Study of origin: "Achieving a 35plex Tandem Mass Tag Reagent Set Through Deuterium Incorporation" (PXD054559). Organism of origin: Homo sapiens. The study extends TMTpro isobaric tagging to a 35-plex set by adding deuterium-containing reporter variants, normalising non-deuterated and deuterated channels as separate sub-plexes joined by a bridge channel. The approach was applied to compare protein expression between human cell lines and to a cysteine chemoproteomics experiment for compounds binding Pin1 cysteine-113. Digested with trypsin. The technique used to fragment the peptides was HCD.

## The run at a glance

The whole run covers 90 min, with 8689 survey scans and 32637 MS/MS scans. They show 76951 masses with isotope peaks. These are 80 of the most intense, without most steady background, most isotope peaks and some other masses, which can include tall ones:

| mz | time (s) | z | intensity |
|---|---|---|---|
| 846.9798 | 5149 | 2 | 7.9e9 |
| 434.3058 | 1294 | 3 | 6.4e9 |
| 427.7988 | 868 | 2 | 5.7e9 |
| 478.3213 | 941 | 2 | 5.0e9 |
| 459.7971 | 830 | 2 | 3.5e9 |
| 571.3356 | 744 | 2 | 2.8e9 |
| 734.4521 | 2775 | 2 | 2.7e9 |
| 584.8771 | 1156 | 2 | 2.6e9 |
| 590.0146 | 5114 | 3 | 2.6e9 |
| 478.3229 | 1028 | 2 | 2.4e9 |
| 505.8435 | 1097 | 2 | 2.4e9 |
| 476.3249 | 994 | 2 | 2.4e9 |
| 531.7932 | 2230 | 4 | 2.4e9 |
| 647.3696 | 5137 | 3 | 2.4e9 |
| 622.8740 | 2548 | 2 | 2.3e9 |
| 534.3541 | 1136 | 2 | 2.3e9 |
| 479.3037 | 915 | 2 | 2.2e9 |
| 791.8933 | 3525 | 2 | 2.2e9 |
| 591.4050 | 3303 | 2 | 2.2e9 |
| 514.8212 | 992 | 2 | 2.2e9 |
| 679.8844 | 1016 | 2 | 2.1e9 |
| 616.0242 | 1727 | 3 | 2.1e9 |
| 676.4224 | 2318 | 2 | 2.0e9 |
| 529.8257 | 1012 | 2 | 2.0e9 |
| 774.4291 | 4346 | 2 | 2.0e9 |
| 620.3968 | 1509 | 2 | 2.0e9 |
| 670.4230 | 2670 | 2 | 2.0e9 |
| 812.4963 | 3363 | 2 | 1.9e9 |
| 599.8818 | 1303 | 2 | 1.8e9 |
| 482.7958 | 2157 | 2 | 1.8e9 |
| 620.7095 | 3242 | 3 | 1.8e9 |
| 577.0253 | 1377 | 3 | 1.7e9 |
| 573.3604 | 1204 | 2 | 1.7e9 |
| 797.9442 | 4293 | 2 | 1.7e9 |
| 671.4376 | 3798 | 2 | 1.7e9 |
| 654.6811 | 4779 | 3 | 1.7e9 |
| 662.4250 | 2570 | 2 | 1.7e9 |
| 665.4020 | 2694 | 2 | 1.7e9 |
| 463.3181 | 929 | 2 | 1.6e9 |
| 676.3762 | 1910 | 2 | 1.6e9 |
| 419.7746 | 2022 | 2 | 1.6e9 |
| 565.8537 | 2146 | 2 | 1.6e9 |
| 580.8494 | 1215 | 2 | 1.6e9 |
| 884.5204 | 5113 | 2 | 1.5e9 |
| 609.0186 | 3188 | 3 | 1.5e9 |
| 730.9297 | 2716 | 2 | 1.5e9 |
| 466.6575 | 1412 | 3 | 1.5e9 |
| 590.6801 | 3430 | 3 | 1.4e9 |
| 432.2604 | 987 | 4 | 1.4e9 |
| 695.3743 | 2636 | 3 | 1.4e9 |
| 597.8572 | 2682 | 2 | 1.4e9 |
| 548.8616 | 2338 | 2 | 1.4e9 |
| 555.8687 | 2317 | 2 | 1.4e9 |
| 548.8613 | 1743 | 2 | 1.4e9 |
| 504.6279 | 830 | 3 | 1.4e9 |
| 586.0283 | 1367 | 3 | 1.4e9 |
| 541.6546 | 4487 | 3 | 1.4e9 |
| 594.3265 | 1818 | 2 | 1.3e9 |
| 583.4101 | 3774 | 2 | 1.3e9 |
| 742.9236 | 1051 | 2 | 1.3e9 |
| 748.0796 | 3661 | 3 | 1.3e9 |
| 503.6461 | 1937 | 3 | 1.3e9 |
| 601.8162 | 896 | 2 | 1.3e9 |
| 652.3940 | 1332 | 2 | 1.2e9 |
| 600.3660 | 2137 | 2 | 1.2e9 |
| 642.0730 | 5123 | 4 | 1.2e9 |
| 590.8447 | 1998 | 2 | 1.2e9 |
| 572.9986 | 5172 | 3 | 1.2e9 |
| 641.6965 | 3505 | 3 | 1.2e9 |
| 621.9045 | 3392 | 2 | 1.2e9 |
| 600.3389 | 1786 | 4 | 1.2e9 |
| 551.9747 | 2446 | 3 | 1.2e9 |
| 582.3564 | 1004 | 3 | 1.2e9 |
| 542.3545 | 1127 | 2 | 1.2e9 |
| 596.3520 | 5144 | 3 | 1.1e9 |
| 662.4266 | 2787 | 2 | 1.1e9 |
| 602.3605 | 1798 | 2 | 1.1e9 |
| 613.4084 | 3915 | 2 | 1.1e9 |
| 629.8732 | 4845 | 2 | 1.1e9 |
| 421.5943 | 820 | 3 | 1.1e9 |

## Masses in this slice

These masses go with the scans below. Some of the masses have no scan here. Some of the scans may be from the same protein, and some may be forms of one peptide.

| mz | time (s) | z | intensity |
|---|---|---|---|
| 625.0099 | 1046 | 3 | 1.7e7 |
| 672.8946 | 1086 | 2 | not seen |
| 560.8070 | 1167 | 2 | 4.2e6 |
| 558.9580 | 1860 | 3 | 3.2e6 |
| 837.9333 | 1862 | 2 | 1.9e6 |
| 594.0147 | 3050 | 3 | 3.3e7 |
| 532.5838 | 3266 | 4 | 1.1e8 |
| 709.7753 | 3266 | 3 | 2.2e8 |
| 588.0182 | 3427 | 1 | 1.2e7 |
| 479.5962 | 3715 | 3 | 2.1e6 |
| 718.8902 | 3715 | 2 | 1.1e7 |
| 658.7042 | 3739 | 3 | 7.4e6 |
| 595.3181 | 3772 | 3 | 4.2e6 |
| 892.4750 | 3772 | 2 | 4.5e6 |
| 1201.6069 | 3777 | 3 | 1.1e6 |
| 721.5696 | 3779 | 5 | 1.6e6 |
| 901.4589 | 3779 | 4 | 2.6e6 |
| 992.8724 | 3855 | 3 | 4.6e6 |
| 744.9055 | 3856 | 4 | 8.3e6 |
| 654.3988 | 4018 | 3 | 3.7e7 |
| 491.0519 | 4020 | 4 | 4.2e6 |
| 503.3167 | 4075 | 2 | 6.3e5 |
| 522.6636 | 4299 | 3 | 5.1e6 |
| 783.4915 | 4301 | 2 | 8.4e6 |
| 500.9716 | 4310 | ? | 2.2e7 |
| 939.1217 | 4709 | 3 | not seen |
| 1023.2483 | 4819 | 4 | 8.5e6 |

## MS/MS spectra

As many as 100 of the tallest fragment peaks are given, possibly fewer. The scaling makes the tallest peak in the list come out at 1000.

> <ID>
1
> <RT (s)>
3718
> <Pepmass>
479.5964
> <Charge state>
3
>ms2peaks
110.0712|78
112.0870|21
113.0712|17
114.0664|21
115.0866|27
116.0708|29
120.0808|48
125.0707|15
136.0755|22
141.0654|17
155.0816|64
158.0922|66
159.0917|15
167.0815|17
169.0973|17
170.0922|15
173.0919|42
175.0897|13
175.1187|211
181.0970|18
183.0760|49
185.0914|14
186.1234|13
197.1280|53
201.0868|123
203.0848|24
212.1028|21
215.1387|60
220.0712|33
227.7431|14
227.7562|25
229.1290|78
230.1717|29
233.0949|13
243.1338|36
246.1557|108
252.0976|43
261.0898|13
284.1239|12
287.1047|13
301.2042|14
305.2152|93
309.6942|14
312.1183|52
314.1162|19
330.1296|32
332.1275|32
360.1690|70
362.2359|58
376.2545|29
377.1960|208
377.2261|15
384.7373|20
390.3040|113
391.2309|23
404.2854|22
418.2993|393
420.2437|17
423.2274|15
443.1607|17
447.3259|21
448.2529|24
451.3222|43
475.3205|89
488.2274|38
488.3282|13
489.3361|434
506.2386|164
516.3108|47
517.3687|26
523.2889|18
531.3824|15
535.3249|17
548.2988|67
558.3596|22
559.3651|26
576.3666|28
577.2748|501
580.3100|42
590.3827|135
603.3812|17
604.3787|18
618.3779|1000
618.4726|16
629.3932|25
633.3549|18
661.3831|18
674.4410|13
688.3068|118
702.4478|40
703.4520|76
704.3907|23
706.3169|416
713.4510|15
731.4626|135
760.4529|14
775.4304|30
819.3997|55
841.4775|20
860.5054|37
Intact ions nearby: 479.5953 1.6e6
Explained peaks: 175.12 (y_1) | 246.16 (y_2) | 377.20 (y_3) | 506.24 (y_4) | 577.27 (y_5) | 706.32 (y_6) | 819.40 (y_7) | 418.30 (b_1) | 489.34 (b_2) | 618.38 (b_3) | 731.46 (b_4) | 860.51 (b_5) | 158.09 (y_1-17) | 229.13 (y_2-17) | 360.17 (y_3-17) | 488.23 (y_4-18) | 688.31 (y_6-18) | 713.45 (b_4-18) | 390.30 (a_1) | 590.38 (a_3) | 173.09 (internal AE-28) | 175.09 (internal MA-28) | 183.08 (internal AE-18) | 201.09 (internal AE) | 203.08 (internal MA) | 215.14 (internal EI-28) | 233.09 (internal EM-28) | 243.13 (internal EI) | 261.09 (internal EM) | 312.12 (internal EAE-18) | 314.12 (internal AEM-18) | 330.13 (internal EAE) | 332.13 (internal AEM) | 112.09 (immonium R-17) | 305.22 (intact tag)
Top hit: (tmtpro)-IAEIEAEMAR
Match probability: 0.99
Alternatives: none in contention
Source protein: Developmentally-regulated GTP-binding protein 1 (DRG1, Q9Y295)

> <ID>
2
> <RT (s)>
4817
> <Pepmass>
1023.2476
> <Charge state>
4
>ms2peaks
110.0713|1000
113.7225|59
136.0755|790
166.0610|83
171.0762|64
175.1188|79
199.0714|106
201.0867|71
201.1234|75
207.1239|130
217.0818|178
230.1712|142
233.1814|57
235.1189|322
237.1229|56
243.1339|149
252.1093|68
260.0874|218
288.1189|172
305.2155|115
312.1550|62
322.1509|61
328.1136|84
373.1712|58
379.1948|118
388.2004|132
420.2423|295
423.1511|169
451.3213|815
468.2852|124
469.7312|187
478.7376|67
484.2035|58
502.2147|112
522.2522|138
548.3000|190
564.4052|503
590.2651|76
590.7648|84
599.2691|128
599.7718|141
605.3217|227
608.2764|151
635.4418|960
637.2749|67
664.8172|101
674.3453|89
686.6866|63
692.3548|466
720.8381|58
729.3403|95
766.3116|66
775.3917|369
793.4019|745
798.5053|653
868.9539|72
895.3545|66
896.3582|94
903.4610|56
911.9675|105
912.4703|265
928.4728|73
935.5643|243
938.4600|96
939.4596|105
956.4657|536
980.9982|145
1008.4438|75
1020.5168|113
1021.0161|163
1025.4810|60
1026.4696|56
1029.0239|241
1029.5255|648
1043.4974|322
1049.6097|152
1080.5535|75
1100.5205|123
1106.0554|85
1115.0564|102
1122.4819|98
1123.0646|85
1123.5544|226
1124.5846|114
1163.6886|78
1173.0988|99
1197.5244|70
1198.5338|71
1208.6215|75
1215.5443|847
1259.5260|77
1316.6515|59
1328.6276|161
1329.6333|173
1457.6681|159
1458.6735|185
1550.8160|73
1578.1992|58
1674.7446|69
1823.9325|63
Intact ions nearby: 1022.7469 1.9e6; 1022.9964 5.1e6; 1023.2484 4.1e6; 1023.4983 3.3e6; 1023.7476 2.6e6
Explained peaks: 451.32 (y_1) | 564.41 (y_2) | 635.44 (y_3) | 798.51 (y_4) | 935.56 (y_5) | 468.29 (y_5^2) | 1163.69 (y_7) | 1550.82 (y_10) | 868.95 (y_11^2) | 1823.93 (y_12) | 912.47 (y_12^2) | 981.00 (y_13^2) | 1029.53 (y_14^2) | 686.69 (y_14^3) | 1123.55 (y_16^2) | 1173.10 (y_17^2) | 1208.62 (y_18^2) | 1316.65 (y_20^2) | 420.24 (b_1) | 548.30 (b_2) | 605.32 (b_3) | 692.35 (b_4) | 793.40 (b_5) | 956.47 (b_6) | 1043.50 (b_7) | 1100.52 (b_8) | 1215.54 (b_9) | 1328.63 (b_10) | 1457.67 (b_11) | 903.46 (y_12-18^2) | 1020.52 (y_14-18^2) | 1021.02 (y_14-17^2) | 1115.06 (y_16-17^2) | 674.35 (b_4-18) | 775.39 (b_5-18) | 938.46 (b_6-18) | 1025.48 (b_7-18) | 1026.47 (b_7-17) | 1197.52 (b_9-18) | 1198.53 (b_9-17) | 928.47 (a_6) | 199.07 (internal ES-18) | 201.09 (internal EA) | 207.12 (internal PH-28) | 217.08 (internal ES) | 235.12 (internal PH) | 243.13 (internal LE) | 260.09 (internal SGD) | 288.12 (internal SEA) | 322.15 (internal PHS) | 373.17 (internal SGDL) | 423.15 (internal YSGD) | 637.27 (internal PHSWE) | 766.31 (internal PHSWEE) | 110.07 (immonium H) | 136.08 (immonium Y) | 305.22 (intact tag) | 939.46 (b_6-18+i) | 1329.63 (b_10+i) | 1458.67 (b_11+i)
Top hit: (tmtpro)-DQGSTYSGDLESEAVSTPHSWEEELN(deam)HYALK(tmtpro) picked at isotope +1
Match probability: 0.85
Alternatives: (tmtpro)-DQGSTYSGDLESEAVSTPHSWEEELNHYALK(tmtpro) picked at isotope +2 [0.05]
The 1 Da shift has two readings: isotope or deamidation.
Source protein: Zinc finger MYM-type protein 4 (ZMYM4, Q5VZL5)

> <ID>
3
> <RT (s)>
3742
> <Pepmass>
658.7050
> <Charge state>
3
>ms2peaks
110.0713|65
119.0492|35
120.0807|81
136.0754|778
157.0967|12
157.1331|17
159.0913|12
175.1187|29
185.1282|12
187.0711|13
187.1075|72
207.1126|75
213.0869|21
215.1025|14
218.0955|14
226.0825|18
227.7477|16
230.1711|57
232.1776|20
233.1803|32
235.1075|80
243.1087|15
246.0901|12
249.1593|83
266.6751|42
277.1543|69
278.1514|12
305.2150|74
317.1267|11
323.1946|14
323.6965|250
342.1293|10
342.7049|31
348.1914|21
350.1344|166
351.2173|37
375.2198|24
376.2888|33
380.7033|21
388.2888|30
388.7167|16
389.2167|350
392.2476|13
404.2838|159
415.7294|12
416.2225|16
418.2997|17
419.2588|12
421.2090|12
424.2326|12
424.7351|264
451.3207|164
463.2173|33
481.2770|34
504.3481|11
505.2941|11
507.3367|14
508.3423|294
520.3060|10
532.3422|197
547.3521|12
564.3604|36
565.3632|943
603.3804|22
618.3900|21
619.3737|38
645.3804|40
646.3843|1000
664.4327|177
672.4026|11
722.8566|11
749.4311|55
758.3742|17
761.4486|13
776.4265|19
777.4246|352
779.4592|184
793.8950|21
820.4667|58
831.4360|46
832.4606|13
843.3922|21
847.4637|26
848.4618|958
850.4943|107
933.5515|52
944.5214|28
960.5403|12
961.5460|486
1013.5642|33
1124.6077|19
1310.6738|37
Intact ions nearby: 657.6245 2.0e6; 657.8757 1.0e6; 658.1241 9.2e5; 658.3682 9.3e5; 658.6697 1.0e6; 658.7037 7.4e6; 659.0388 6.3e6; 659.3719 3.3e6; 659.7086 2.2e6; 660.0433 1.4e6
Explained peaks: 451.32 (y_1) | 508.34 (y_2) | 565.36 (y_3) | 664.43 (y_4) | 779.46 (y_5) | 850.49 (y_6) | 1013.56 (y_7) | 404.28 (b_1) | 532.34 (b_2) | 646.38 (b_3) | 777.42 (b_4) | 848.46 (b_5) | 961.55 (b_6) | 1124.61 (b_7) | 1310.67 (b_9) | 547.35 (y_3-18) | 761.45 (y_5-18) | 831.44 (b_5-17) | 944.52 (b_6-17) | 376.29 (a_1) | 504.35 (a_2) | 618.39 (a_3) | 749.43 (a_4) | 820.47 (a_5) | 933.55 (a_6) | 157.10 (internal VG) | 157.13 (internal AL-28) | 185.13 (internal AL) | 187.07 (internal AD) | 187.11 (internal DV-28) | 207.11 (internal YA-28) | 215.10 (internal DV) | 218.10 (internal NM-28) | 235.11 (internal YA) | 243.11 (internal QN) | 246.09 (internal NM) | 249.16 (internal LY-28) | 277.15 (internal LY) | 317.13 (internal NMA) | 348.19 (internal ALY) | 350.13 (internal YAD) | 463.22 (internal LYAD) | 136.08 (immonium Y) | 305.22 (intact tag)
Top hit: (tmtpro)-VQNMALYADVGGK(tmtpro)
Match probability: 0.99
Alternatives: none in contention
Source protein: Translocon-associated protein subunit delta (SSR4, P51571)

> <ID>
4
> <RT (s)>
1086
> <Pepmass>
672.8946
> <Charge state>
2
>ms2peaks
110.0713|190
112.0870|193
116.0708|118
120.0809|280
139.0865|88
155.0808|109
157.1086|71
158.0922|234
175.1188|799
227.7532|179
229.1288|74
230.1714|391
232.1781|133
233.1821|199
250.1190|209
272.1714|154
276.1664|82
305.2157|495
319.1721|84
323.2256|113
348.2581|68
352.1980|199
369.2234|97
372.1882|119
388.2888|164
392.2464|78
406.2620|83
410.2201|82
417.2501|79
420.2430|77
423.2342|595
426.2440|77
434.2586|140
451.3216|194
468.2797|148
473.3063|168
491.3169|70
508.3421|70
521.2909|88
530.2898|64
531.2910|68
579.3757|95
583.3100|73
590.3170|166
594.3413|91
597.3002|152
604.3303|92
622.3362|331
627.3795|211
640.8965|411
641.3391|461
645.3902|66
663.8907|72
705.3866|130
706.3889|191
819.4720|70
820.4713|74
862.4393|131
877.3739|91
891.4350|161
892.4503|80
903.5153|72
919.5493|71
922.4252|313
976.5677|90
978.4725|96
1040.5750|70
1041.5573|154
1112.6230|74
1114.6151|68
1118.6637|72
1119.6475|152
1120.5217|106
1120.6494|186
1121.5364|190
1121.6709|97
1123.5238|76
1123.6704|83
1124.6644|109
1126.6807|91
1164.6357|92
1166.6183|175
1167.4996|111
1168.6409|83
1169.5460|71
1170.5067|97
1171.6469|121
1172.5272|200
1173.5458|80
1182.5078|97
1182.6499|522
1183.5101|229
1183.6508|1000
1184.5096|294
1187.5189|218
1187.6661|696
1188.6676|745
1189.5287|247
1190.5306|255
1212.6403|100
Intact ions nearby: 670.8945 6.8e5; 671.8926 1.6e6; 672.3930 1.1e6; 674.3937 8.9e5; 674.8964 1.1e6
Explained peaks: no ion series assigned
Top hit: no peptide assigned

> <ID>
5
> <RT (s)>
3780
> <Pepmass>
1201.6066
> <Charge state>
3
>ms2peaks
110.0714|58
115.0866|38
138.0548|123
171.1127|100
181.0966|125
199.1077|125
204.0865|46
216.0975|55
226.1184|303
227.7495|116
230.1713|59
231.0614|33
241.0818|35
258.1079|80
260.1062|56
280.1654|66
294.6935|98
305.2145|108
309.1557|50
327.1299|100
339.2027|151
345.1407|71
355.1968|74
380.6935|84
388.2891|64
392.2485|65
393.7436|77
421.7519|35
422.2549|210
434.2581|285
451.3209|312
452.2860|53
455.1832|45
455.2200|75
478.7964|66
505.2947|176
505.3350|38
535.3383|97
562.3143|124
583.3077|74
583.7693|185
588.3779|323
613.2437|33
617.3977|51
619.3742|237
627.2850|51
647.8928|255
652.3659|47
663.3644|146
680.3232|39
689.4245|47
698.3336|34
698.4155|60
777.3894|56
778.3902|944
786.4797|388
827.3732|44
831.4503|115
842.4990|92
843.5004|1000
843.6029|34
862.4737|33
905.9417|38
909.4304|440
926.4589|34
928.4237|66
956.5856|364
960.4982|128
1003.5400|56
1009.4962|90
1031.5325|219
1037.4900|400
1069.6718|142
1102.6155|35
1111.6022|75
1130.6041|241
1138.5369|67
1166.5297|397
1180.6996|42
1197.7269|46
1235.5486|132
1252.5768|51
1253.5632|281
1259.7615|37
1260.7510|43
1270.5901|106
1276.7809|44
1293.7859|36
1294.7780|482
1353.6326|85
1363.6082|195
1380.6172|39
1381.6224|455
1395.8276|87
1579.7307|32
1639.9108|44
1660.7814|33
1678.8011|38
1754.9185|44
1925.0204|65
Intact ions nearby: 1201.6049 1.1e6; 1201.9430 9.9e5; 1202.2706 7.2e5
Explained peaks: 451.32 (y_1) | 588.38 (y_2) | 294.69 (y_2^2) | 689.42 (y_3) | 786.48 (y_4) | 393.74 (y_4^2) | 843.50 (y_5) | 422.25 (y_5^2) | 956.59 (y_6) | 478.80 (y_6^2) | 1069.67 (y_7) | 535.34 (y_7^2) | 1197.73 (y_8) | 1294.78 (y_9) | 647.89 (y_9^2) | 1395.83 (y_10) | 698.42 (y_10^2) | 1639.91 (y_12) | 1754.92 (y_13) | 1925.02 (y_15) | 1111.60 (y_18^2) | 434.26 (b_1) | 505.29 (b_2) | 562.31 (b_3) | 663.36 (b_4) | 778.39 (b_5) | 909.43 (b_6) | 1037.49 (b_7) | 1166.53 (b_8) | 1253.56 (b_9) | 1381.62 (b_10) | 1579.73 (b_12) | 1678.80 (b_13) | 1180.70 (y_8-17) | 1276.78 (y_9-18) | 1003.54 (y_16-18^2) | 1235.55 (b_9-18) | 1363.61 (b_10-18) | 1660.78 (b_13-18) | 1009.50 (a_7) | 1138.54 (a_8) | 1353.63 (a_10) | 171.11 (internal GL) | 181.10 (internal PT-18) | 199.11 (internal PT) | 216.10 (internal SQ) | 226.12 (internal QP) | 231.06 (internal DD) | 258.11 (internal QE) | 260.11 (internal MQ) | 327.13 (internal QES-18) | 339.20 (internal PQL) | 345.14 (internal QES) | 355.20 (internal PTVG) | 452.29 (internal PQLL) | 583.31 (internal PTVGLD) | 110.07 (immonium H) | 305.21 (intact tag)
Top hit: (tmtpro)-EAGTDMQESQPTVGLDDETPQLLGPTHK(tmtpro)
Match probability: 0.99
Alternatives: none in contention
Source protein: Transcription termination factor 1 (TTF1, Q15361)

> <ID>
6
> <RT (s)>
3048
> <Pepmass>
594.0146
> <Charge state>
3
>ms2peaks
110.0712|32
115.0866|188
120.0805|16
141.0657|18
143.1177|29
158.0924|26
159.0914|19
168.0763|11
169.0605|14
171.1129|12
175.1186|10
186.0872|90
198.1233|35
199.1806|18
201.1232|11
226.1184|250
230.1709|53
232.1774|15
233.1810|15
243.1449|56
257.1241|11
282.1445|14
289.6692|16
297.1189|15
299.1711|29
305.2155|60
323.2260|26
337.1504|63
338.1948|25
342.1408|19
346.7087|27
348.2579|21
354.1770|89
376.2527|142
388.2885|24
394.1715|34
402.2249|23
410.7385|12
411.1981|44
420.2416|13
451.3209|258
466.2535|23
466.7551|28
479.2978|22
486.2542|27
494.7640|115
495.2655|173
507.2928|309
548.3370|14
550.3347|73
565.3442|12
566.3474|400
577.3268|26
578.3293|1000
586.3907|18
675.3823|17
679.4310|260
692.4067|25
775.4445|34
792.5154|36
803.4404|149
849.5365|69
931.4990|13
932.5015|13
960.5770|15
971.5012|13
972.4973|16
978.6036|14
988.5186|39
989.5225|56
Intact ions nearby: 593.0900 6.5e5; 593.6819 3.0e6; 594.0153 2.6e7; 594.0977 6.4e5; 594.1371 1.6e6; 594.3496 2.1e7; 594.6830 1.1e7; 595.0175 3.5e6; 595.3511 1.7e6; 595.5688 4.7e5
Explained peaks: 451.32 (y_1) | 566.35 (y_2) | 679.43 (y_3) | 792.52 (y_4) | 849.54 (y_5) | 376.25 (b_1) | 507.29 (b_2) | 578.33 (b_3) | 675.38 (b_4) | 803.44 (b_5) | 931.50 (b_6) | 988.52 (b_7) | 548.34 (y_2-18) | 960.58 (y_6-17) | 971.50 (b_7-17) | 348.26 (a_1) | 479.30 (a_2) | 550.33 (a_3) | 775.44 (a_5) | 143.12 (internal GL-28) | 158.09 (internal QG-28) | 171.11 (internal GL) | 186.09 (internal QG) | 198.12 (internal PQ-28) | 226.12 (internal PQ) | 257.12 (internal QQ) | 299.17 (internal QGL) | 354.18 (internal PQQ) | 411.20 (internal PQQG) | 305.22 (intact tag) | 932.50 (b_6+i)
Top hit: (tmtpro)-AMAPQQGLLDK(tmtpro)
Match probability: 0.99
Alternatives: none in contention
Source protein: Zinc finger MYM-type protein 4 (ZMYM4, Q5VZL5)

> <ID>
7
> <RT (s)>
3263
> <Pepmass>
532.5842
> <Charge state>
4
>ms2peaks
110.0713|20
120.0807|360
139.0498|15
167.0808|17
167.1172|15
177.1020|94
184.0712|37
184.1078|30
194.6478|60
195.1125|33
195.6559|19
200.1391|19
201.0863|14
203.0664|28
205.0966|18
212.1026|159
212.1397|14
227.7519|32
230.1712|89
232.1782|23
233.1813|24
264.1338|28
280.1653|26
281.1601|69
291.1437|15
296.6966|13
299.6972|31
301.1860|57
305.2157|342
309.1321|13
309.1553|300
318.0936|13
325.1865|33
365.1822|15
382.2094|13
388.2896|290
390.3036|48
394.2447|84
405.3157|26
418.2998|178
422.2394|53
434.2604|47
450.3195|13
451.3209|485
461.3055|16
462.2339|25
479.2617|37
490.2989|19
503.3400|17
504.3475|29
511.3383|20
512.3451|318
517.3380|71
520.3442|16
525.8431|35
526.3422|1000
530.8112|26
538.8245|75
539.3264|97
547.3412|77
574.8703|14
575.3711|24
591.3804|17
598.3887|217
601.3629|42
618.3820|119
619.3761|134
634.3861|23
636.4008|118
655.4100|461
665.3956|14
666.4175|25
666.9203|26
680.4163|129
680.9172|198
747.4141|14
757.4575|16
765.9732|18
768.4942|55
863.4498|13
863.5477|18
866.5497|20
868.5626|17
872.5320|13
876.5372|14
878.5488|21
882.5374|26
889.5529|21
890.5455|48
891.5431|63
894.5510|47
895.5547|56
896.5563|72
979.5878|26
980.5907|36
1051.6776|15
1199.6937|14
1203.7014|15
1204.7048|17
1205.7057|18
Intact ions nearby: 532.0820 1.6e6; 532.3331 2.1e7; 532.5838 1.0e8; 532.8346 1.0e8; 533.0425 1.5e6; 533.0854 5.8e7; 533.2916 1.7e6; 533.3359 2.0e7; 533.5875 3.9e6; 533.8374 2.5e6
Explained peaks: 451.32 (y_1) | 598.39 (y_2) | 299.70 (y_2^2) | 655.41 (y_3) | 768.49 (y_4) | 882.54 (y_5) | 979.59 (y_6) | 490.30 (y_6^2) | 538.82 (y_7^2) | 418.30 (b_1) | 619.38 (b_3) | 1051.68 (b_4) | 526.34 (b_4^2) | 574.87 (b_5^2) | 680.42 (b_7^2) | 601.36 (b_3-18) | 517.34 (b_4-18^2) | 390.30 (a_1) | 504.35 (a_2) | 591.38 (a_3) | 167.12 (internal PP-28) | 177.10 (internal GF-28) | 184.11 (internal PN-28) | 195.11 (internal PP) | 205.10 (internal GF) | 212.10 (internal PN) | 309.16 (internal PPN) | 325.19 (internal PNI) | 382.21 (internal PNIG) | 422.24 (internal PPNI) | 479.26 (internal PPNIG) | 520.34 (internal SK(tmtpro)) | 634.39 (internal NSK(tmtpro)) | 120.08 (immonium F) | 305.22 (intact tag) | 539.33 (y_7^2+i) | 680.92 (b_7^2+i)
Top hit: (tmtpro)-LNSK(tmtpro)PPNIGFK(tmtpro)
Match probability: 0.99
Alternatives: none in contention
Source protein: Developmentally-regulated GTP-binding protein 1 (DRG1, Q9Y295)

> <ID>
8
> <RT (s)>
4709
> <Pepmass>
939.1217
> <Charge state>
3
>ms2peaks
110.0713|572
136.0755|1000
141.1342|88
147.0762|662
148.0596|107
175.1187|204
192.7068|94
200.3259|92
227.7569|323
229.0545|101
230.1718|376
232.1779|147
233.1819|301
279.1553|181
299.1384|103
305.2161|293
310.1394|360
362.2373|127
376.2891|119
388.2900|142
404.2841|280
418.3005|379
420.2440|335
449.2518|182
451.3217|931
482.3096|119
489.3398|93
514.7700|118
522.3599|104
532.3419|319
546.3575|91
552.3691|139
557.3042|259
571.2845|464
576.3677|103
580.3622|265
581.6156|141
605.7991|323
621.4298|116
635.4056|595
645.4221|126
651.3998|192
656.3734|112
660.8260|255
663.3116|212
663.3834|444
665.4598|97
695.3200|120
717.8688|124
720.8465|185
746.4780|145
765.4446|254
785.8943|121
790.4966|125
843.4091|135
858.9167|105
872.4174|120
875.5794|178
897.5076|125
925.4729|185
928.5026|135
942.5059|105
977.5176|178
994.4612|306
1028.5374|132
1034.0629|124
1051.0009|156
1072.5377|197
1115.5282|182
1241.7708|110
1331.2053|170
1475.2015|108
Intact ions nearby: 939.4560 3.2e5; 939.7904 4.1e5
Explained peaks: 147.08 (y_1) | 310.14 (y_2) | 420.24 (b_1) | 557.30 (b_2) | 279.16 (b_2^2) | 656.37 (b_3) | 1028.54 (b_7) | 514.77 (b_7^2) | 660.83 (b_9^2) | 785.89 (b_11^2) | 843.41 (b_12^2) | 994.46 (b_15^2) | 1051.00 (b_16^2) | 1115.53 (b_17^2) | 110.07 (immonium H) | 136.08 (immonium Y) | 305.22 (intact tag)
Top hit: (tmtpro)-DHVSLGDYEIHDGMNLELYYQ
Match probability: 0.90
Alternatives: none in contention
Source protein: Ubiquitin-like protein 5 (UBL5, Q9BZL1)

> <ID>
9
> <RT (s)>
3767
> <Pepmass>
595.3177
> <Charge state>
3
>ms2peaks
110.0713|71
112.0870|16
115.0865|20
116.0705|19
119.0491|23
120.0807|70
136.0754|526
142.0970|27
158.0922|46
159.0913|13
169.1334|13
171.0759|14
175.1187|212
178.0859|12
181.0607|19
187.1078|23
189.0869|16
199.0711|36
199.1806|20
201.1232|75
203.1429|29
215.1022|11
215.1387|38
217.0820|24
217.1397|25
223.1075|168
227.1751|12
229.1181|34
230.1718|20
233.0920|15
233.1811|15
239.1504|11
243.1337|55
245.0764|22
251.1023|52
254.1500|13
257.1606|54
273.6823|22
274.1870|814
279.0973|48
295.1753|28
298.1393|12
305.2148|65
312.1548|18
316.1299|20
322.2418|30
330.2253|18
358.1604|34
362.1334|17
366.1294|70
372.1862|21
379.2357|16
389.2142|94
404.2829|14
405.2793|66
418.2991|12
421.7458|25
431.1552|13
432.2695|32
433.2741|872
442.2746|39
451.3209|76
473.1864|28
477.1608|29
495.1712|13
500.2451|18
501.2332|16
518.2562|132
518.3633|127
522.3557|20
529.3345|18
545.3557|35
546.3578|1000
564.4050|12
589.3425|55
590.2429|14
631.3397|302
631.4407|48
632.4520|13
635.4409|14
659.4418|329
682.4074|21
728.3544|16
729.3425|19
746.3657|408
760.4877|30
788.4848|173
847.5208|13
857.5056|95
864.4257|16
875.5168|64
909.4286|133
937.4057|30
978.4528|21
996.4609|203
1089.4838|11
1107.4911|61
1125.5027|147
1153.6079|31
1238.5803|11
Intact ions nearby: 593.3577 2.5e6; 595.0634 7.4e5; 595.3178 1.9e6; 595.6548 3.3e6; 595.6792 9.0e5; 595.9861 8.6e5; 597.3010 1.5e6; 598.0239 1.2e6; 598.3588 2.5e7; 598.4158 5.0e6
Explained peaks: 175.12 (y_1) | 274.19 (y_2) | 389.21 (y_3) | 518.26 (y_4) | 631.34 (y_5) | 746.37 (y_6) | 909.43 (y_7) | 996.46 (y_8) | 1125.50 (y_9) | 1238.58 (y_10) | 433.27 (b_1) | 546.36 (b_2) | 659.44 (b_3) | 788.48 (b_4) | 875.52 (b_5) | 1153.61 (b_7) | 158.09 (y_1-17) | 257.16 (y_2-17) | 372.19 (y_3-17) | 500.25 (y_4-18) | 501.23 (y_4-17) | 728.35 (y_6-18) | 729.34 (y_6-17) | 978.45 (y_8-18) | 1107.49 (y_9-18) | 529.33 (b_2-17) | 857.51 (b_5-18) | 405.28 (a_1) | 518.36 (a_2) | 631.44 (a_3) | 760.49 (a_4) | 847.52 (a_5) | 187.11 (internal DV-28) | 189.09 (internal ES-28) | 199.07 (internal ES-18) | 199.18 (internal LL-28) | 201.12 (internal DI-28) | 215.10 (internal DV) | 215.14 (internal LE-28) | 217.08 (internal ES) | 223.11 (internal SY-28) | 227.18 (internal LL) | 229.12 (internal DI) | 233.09 (internal SY-18) | 243.13 (internal LE) | 245.08 (internal ED) | 251.10 (internal SY) | 279.10 (internal YD) | 358.16 (internal DIE) | 366.13 (internal SYD) | 473.19 (internal DIED) | 495.17 (internal ESYD) | 112.09 (immonium R-17) | 136.08 (immonium Y) | 305.21 (intact tag)
Top hit: (tmtpro)-QLLESYDIEDVR
Match probability: 0.99
Alternatives: none in contention
Source protein: Unconventional myosin-Vc (MYO5C, Q9NQX4)

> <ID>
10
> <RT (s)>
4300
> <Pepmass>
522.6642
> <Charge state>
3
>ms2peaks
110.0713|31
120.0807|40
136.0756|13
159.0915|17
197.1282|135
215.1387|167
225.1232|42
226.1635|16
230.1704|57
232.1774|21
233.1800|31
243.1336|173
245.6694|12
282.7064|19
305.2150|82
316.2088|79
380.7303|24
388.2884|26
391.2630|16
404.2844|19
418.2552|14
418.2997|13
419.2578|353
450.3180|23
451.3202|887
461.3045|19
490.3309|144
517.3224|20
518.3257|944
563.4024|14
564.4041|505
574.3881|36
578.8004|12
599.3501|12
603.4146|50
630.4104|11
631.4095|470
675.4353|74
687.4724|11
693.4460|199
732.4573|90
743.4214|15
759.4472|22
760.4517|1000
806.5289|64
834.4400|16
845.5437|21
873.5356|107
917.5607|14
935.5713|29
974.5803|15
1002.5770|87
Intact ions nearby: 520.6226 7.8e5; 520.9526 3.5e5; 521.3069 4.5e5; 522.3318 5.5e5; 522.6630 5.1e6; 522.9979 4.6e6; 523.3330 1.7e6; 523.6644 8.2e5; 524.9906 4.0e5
Explained peaks: 451.32 (y_1) | 226.16 (y_1^2) | 564.40 (y_2) | 282.71 (y_2^2) | 693.45 (y_3) | 806.53 (y_4) | 935.57 (y_5) | 419.26 (b_1) | 518.33 (b_2) | 631.41 (b_3) | 760.45 (b_4) | 873.54 (b_5) | 1002.58 (b_6) | 675.44 (y_3-18) | 917.56 (y_5-18) | 743.42 (b_4-17) | 391.26 (a_1) | 490.33 (a_2) | 603.41 (a_3) | 732.46 (a_4) | 845.54 (a_5) | 974.58 (a_6) | 215.14 (internal LE-28) | 225.12 (internal LE-18) | 243.13 (internal LE) | 305.22 (intact tag)
Top hit: (tmtpro)-NVLELEIK(tmtpro)
Match probability: 0.99
Alternatives: none in contention
Source protein: Transcription initiation factor TFIID subunit 2 (TAF2, Q6P1X5)

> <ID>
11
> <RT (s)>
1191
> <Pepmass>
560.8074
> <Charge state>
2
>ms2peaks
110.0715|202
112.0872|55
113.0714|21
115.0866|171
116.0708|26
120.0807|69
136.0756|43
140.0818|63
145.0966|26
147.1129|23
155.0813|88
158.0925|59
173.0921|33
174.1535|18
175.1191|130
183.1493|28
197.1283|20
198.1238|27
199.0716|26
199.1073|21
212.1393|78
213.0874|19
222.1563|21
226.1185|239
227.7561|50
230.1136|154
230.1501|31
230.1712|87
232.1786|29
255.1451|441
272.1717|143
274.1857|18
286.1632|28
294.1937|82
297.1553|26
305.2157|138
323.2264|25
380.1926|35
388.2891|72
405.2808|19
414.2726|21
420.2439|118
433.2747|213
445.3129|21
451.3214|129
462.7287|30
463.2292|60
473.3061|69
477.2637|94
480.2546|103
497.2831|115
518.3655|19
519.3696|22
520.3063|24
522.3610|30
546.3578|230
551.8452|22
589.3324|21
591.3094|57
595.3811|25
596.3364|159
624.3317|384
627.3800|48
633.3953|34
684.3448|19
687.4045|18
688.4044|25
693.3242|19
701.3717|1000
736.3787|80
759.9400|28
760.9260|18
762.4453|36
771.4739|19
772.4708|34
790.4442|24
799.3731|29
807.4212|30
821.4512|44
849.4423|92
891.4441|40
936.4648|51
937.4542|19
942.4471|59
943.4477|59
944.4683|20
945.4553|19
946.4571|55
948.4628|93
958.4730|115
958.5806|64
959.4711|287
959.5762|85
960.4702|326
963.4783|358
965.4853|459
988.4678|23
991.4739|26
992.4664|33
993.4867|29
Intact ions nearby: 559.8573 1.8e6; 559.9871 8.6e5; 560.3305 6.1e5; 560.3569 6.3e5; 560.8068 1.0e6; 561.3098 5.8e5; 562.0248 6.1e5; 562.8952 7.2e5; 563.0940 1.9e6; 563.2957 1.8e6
Explained peaks: 175.12 (y_1) | 272.17 (y_2) | 497.28 (y_4) | 701.37 (y_6) | 420.24 (b_1) | 477.26 (b_2) | 624.33 (b_3) | 849.44 (b_5) | 158.09 (y_1-17) | 255.15 (y_2-17) | 480.25 (y_4-17) | 684.34 (y_6-17) | 596.34 (a_3) | 821.45 (a_5) | 112.09 (immonium R-17) | 120.08 (immonium F) | 305.22 (intact tag)
Top hit: (tmtpro)-DGFPQPR
Match probability: 0.80
Alternatives: none in contention
Source protein: Zinc finger MYM-type protein 4 (ZMYM4, Q5VZL5), if the peptide is right

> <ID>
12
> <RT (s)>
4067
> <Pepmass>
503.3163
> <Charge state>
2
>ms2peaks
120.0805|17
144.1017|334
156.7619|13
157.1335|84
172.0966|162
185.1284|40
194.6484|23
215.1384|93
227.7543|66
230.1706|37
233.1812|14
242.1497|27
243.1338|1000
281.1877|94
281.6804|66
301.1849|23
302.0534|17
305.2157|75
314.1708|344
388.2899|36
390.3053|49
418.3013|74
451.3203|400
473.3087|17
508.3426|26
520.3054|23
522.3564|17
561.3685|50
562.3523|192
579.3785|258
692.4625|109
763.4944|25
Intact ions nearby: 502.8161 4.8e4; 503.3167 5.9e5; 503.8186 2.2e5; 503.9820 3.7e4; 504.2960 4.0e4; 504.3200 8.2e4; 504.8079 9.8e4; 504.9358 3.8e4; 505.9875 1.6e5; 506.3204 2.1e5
Explained peaks: no ion series assigned
Top hit: not identified

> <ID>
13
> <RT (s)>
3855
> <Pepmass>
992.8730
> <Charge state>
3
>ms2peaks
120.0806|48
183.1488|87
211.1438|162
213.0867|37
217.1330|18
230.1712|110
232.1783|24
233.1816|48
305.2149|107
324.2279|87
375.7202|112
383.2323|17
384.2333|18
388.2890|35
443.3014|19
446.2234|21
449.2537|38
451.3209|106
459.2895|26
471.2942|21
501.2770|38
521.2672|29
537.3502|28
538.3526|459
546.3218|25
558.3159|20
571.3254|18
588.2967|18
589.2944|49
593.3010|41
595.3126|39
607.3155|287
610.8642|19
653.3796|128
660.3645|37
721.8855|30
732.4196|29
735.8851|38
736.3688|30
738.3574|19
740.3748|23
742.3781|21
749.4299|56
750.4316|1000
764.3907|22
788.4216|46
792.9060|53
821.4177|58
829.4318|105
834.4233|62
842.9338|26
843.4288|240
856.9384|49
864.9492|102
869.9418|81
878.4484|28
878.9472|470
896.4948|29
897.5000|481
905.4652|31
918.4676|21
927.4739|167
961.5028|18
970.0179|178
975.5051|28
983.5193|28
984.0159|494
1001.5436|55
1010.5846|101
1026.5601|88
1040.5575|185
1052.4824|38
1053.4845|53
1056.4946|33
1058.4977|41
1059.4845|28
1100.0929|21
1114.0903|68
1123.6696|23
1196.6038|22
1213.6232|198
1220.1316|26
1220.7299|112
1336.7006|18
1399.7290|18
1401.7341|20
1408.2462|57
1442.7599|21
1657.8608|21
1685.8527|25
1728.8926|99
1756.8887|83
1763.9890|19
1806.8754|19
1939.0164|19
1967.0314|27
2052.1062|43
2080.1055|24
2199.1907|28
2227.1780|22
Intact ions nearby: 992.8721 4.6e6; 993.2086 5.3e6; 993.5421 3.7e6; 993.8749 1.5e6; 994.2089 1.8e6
Explained peaks: 451.32 (y_1) | 538.35 (y_2) | 653.38 (y_3) | 750.43 (y_4) | 375.72 (y_4^2) | 897.50 (y_5) | 449.25 (y_5^2) | 1010.58 (y_6) | 1123.67 (y_7) | 1220.73 (y_8) | 610.86 (y_8^2) | 1763.99 (y_15) | 459.29 (b_2) | 546.32 (b_3) | 660.36 (b_4) | 788.42 (b_5) | 1001.54 (b_7) | 501.28 (b_7^2) | 1213.62 (b_9) | 607.32 (b_9^2) | 735.89 (b_12^2) | 764.39 (b_13^2) | 792.91 (b_14^2) | 1685.85 (b_15) | 843.43 (b_15^2) | 1756.89 (b_16) | 878.95 (b_16^2) | 927.47 (b_17^2) | 1967.03 (b_18) | 984.02 (b_18^2) | 2080.11 (b_19) | 1040.56 (b_19^2) | 2227.18 (b_20) | 1114.09 (b_20^2) | 1220.13 (b_22^2) | 732.42 (y_4-18) | 1196.60 (b_9-17) | 834.42 (b_15-18^2) | 869.94 (b_16-18^2) | 918.47 (b_17-18^2) | 975.51 (b_18-17^2) | 1657.86 (a_15) | 1728.89 (a_16) | 2052.11 (a_19) | 2199.19 (a_20) | 183.15 (internal PL-28) | 211.14 (internal PL) | 213.09 (internal PD) | 324.23 (internal PLI) | 471.29 (internal PLIF) | 120.08 (immonium F) | 305.21 (intact tag)
Top hit: (tmtpro)-PGSNQGRPDGSLGGTAPLIFPDSK(tmtpro)
Match probability: 0.99
Alternatives: none in contention
Source protein: Transcription factor 20 (TCF20, Q9UGU0)

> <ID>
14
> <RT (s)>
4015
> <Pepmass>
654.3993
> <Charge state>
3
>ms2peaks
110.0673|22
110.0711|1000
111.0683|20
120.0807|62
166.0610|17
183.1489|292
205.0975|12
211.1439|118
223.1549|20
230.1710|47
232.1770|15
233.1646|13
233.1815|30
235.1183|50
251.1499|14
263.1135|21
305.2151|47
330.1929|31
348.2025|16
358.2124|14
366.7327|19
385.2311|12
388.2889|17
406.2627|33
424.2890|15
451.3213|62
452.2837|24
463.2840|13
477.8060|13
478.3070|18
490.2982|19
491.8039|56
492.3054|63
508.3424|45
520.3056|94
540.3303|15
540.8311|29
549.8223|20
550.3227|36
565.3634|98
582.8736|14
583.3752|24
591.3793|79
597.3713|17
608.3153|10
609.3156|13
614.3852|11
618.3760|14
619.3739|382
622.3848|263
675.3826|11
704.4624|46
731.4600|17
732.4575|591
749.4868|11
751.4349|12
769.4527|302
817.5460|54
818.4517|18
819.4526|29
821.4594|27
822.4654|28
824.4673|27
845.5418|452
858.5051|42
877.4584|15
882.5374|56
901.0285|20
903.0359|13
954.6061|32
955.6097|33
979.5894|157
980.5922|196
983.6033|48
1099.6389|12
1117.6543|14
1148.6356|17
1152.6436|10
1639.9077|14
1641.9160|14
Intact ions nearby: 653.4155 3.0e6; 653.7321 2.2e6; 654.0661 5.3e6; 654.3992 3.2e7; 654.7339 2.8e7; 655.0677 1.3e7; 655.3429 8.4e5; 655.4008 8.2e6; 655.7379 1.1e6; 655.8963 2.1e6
Explained peaks: 451.32 (y_1) | 508.34 (y_2) | 565.36 (y_3) | 622.38 (y_4) | 769.45 (y_5) | 385.23 (y_5^2) | 882.54 (y_6) | 979.59 (y_7) | 490.30 (y_7^2) | 406.26 (b_1) | 463.28 (b_2) | 520.31 (b_3) | 619.37 (b_4) | 732.46 (b_5) | 845.54 (b_6) | 491.80 (b_7^2) | 540.33 (b_8^2) | 492.31 (a_3) | 591.38 (a_4) | 704.46 (a_5) | 817.55 (a_6) | 183.15 (internal PI-28) | 205.10 (internal FG) | 211.14 (internal PI) | 223.15 (internal LH-28) | 235.12 (internal HP) | 251.15 (internal LH) | 348.20 (internal LHP) | 358.21 (internal PIF) | 110.07 (immonium H) | 120.08 (immonium F) | 305.22 (intact tag)
Top hit: (tmtpro)-TGGVLLHPIFGGGK(tmtpro)
Match probability: 0.99
Alternatives: none in contention
Source protein: Transcription initiation factor TFIID subunit 2 (TAF2, Q6P1X5)

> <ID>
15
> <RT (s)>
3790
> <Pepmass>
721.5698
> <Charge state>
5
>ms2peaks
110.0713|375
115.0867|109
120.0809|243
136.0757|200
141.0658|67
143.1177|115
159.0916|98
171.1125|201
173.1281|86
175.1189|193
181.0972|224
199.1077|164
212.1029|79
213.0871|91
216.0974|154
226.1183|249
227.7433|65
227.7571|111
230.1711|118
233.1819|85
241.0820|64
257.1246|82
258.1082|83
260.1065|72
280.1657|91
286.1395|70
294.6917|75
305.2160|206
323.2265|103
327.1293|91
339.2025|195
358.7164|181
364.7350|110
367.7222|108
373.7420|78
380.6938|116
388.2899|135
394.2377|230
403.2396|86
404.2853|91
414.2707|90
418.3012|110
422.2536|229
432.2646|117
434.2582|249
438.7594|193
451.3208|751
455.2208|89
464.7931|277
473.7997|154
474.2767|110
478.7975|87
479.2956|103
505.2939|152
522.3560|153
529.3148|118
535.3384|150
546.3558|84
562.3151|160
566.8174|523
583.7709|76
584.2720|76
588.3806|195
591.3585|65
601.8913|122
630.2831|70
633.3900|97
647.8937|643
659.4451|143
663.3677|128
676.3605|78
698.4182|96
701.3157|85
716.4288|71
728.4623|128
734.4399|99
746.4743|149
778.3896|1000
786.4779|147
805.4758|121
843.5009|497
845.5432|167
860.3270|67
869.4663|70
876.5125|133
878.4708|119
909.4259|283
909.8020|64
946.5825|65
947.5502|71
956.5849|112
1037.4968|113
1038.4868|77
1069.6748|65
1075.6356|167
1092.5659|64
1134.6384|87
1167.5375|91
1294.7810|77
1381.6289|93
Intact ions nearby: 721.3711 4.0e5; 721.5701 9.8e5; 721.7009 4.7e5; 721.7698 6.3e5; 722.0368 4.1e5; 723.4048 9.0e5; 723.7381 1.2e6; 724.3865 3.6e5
Explained peaks: 451.32 (y_1) | 588.38 (y_2) | 294.69 (y_2^2) | 786.48 (y_4) | 843.50 (y_5) | 422.25 (y_5^2) | 956.58 (y_6) | 478.80 (y_6^2) | 1069.67 (y_7) | 535.34 (y_7^2) | 1294.78 (y_9) | 647.89 (y_9^2) | 432.26 (y_9^3) | 698.42 (y_10^2) | 434.26 (b_1) | 505.29 (b_2) | 562.32 (b_3) | 663.37 (b_4) | 778.39 (b_5) | 909.43 (b_6) | 1037.50 (b_7) | 1381.63 (b_10) | 286.14 (internal GLD) | 339.20 (internal PQL) | 110.07 (immonium H) | 305.22 (intact tag) | 479.30 (y_6^2+i)
Top hit: (tmtpro)-EAGTDMQESQPTVGLDDETPQLLGPTHK(tmtpro) picked at isotope +1
Match probability: 0.99
Alternatives: none in contention
Source protein: Transcription termination factor 1 (TTF1, Q15361)

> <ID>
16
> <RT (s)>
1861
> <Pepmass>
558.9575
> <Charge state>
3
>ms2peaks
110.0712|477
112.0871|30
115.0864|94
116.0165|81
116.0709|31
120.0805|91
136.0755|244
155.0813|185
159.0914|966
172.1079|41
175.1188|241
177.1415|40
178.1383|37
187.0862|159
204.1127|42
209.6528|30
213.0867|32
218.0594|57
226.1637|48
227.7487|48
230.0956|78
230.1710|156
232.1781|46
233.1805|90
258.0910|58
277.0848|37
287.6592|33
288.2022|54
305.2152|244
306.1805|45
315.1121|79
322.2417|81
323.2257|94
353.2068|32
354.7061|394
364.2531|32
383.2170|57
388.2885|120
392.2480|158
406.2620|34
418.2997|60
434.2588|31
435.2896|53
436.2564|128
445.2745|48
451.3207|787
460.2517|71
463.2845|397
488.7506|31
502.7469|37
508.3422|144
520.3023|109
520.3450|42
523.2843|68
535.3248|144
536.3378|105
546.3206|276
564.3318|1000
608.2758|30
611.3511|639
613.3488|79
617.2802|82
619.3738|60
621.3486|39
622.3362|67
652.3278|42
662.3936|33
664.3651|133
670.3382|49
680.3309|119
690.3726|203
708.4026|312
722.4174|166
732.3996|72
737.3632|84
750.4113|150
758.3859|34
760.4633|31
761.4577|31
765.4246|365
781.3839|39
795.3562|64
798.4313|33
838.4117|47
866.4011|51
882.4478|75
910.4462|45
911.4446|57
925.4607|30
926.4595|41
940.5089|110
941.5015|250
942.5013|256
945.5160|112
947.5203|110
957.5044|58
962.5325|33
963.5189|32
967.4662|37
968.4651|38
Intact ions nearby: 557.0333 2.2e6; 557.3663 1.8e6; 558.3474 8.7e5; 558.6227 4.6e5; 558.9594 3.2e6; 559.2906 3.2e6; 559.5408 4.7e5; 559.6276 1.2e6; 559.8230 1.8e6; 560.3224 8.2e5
Explained peaks: 451.32 (y_1) | 226.16 (y_1^2) | 611.35 (y_2) | 306.18 (y_2^2) | 708.40 (y_3) | 354.71 (y_3^2) | 765.42 (y_4) | 383.22 (y_4^2) | 925.46 (y_5) | 392.25 (b_1) | 463.28 (b_2) | 564.33 (b_3) | 750.41 (b_4) | 910.45 (b_5) | 967.47 (b_6) | 445.27 (b_2-18) | 546.32 (b_3-18) | 732.40 (b_4-18) | 364.25 (a_1) | 435.29 (a_2) | 536.34 (a_3) | 722.42 (a_4) | 882.45 (a_5) | 155.08 (internal GP) | 218.06 (internal C(cam)G) | 230.10 (internal PC(cam)-28) | 258.09 (internal PC(cam)) | 315.11 (internal C(cam)GP) | 159.09 (immonium W) | 305.22 (intact tag) | 968.47 (b_6+i)
Top hit: (tmtpro)-SATWC(cam)GPC(cam)K(tmtpro)
Match probability: 0.99
Alternatives: none in contention
Source protein: Thioredoxin (TXN, P10599)

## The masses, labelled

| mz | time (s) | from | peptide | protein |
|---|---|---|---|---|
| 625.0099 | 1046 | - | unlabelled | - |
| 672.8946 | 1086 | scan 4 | unlabelled | - |
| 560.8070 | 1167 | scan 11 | (tmtpro)-DGFPQPR (uncertain) | ZMYM4, if the peptide is right |
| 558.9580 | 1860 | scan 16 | (tmtpro)-SATWC(cam)GPC(cam)K(tmtpro) | TXN |
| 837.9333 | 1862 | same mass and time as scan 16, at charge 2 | (tmtpro)-SATWC(cam)GPC(cam)K(tmtpro) | TXN |
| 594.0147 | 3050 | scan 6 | (tmtpro)-AMAPQQGLLDK(tmtpro) | ZMYM4 |
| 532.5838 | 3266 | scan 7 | (tmtpro)-LNSK(tmtpro)PPNIGFK(tmtpro) | DRG1 |
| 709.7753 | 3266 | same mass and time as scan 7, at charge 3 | (tmtpro)-LNSK(tmtpro)PPNIGFK(tmtpro) | DRG1 |
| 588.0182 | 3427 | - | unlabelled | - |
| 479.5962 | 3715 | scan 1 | (tmtpro)-IAEIEAEMAR | DRG1 |
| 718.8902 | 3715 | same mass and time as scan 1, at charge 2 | (tmtpro)-IAEIEAEMAR | DRG1 |
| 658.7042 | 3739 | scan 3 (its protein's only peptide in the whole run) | (tmtpro)-VQNMALYADVGGK(tmtpro) | SSR4 (rests on one peptide) |
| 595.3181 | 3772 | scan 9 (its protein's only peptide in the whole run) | (tmtpro)-QLLESYDIEDVR | MYO5C (rests on one peptide) |
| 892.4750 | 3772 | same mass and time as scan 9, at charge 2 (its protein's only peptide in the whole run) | (tmtpro)-QLLESYDIEDVR | MYO5C (rests on one peptide) |
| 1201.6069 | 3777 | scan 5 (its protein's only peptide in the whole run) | (tmtpro)-EAGTDMQESQPTVGLDDETPQLLGPTHK(tmtpro) | TTF1 (rests on one peptide) |
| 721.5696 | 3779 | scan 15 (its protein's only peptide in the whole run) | (tmtpro)-EAGTDMQESQPTVGLDDETPQLLGPTHK(tmtpro) picked at isotope +1 | TTF1 (rests on one peptide) |
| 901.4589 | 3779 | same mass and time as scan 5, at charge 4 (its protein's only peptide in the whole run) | (tmtpro)-EAGTDMQESQPTVGLDDETPQLLGPTHK(tmtpro) | TTF1 (rests on one peptide) |
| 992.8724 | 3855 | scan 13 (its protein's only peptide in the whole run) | (tmtpro)-PGSNQGRPDGSLGGTAPLIFPDSK(tmtpro) | TCF20 (rests on one peptide) |
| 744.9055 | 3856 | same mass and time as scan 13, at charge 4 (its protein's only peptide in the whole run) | (tmtpro)-PGSNQGRPDGSLGGTAPLIFPDSK(tmtpro) | TCF20 (rests on one peptide) |
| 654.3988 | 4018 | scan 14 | (tmtpro)-TGGVLLHPIFGGGK(tmtpro) | TAF2 |
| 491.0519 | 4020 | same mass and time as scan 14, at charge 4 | (tmtpro)-TGGVLLHPIFGGGK(tmtpro) | TAF2 |
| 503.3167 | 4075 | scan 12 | unlabelled | - |
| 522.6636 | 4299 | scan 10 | (tmtpro)-NVLELEIK(tmtpro) | TAF2 |
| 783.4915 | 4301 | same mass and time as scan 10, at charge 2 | (tmtpro)-NVLELEIK(tmtpro) | TAF2 |
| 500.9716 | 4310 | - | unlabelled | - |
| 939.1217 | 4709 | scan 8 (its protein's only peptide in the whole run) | (tmtpro)-DHVSLGDYEIHDGMNLELYYQ | UBL5 (rests on one peptide) |
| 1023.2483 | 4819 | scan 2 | (tmtpro)-DQGSTYSGDLESEAVSTPHSWEEELN(deam)HYALK(tmtpro) picked at isotope +1 | ZMYM4 |

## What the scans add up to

- Scans 1 and 7: 2 peptides of Developmentally-regulated GTP-binding protein 1 (DRG1, Q9Y295). These scans cover residues 8-17 and 172-182 of its 367 residues.
- Scans 2 and 6: 2 peptides of Zinc finger MYM-type protein 4 (ZMYM4, Q5VZL5). These scans cover residues 261-271 and 1085-1115 of its 1548 residues. Scan 11 may belong here too.
- Scans 10 and 14: 2 peptides of Transcription initiation factor TFIID subunit 2 (TAF2, Q6P1X5). These scans cover residues 409-422 and 542-549 of its 1199 residues.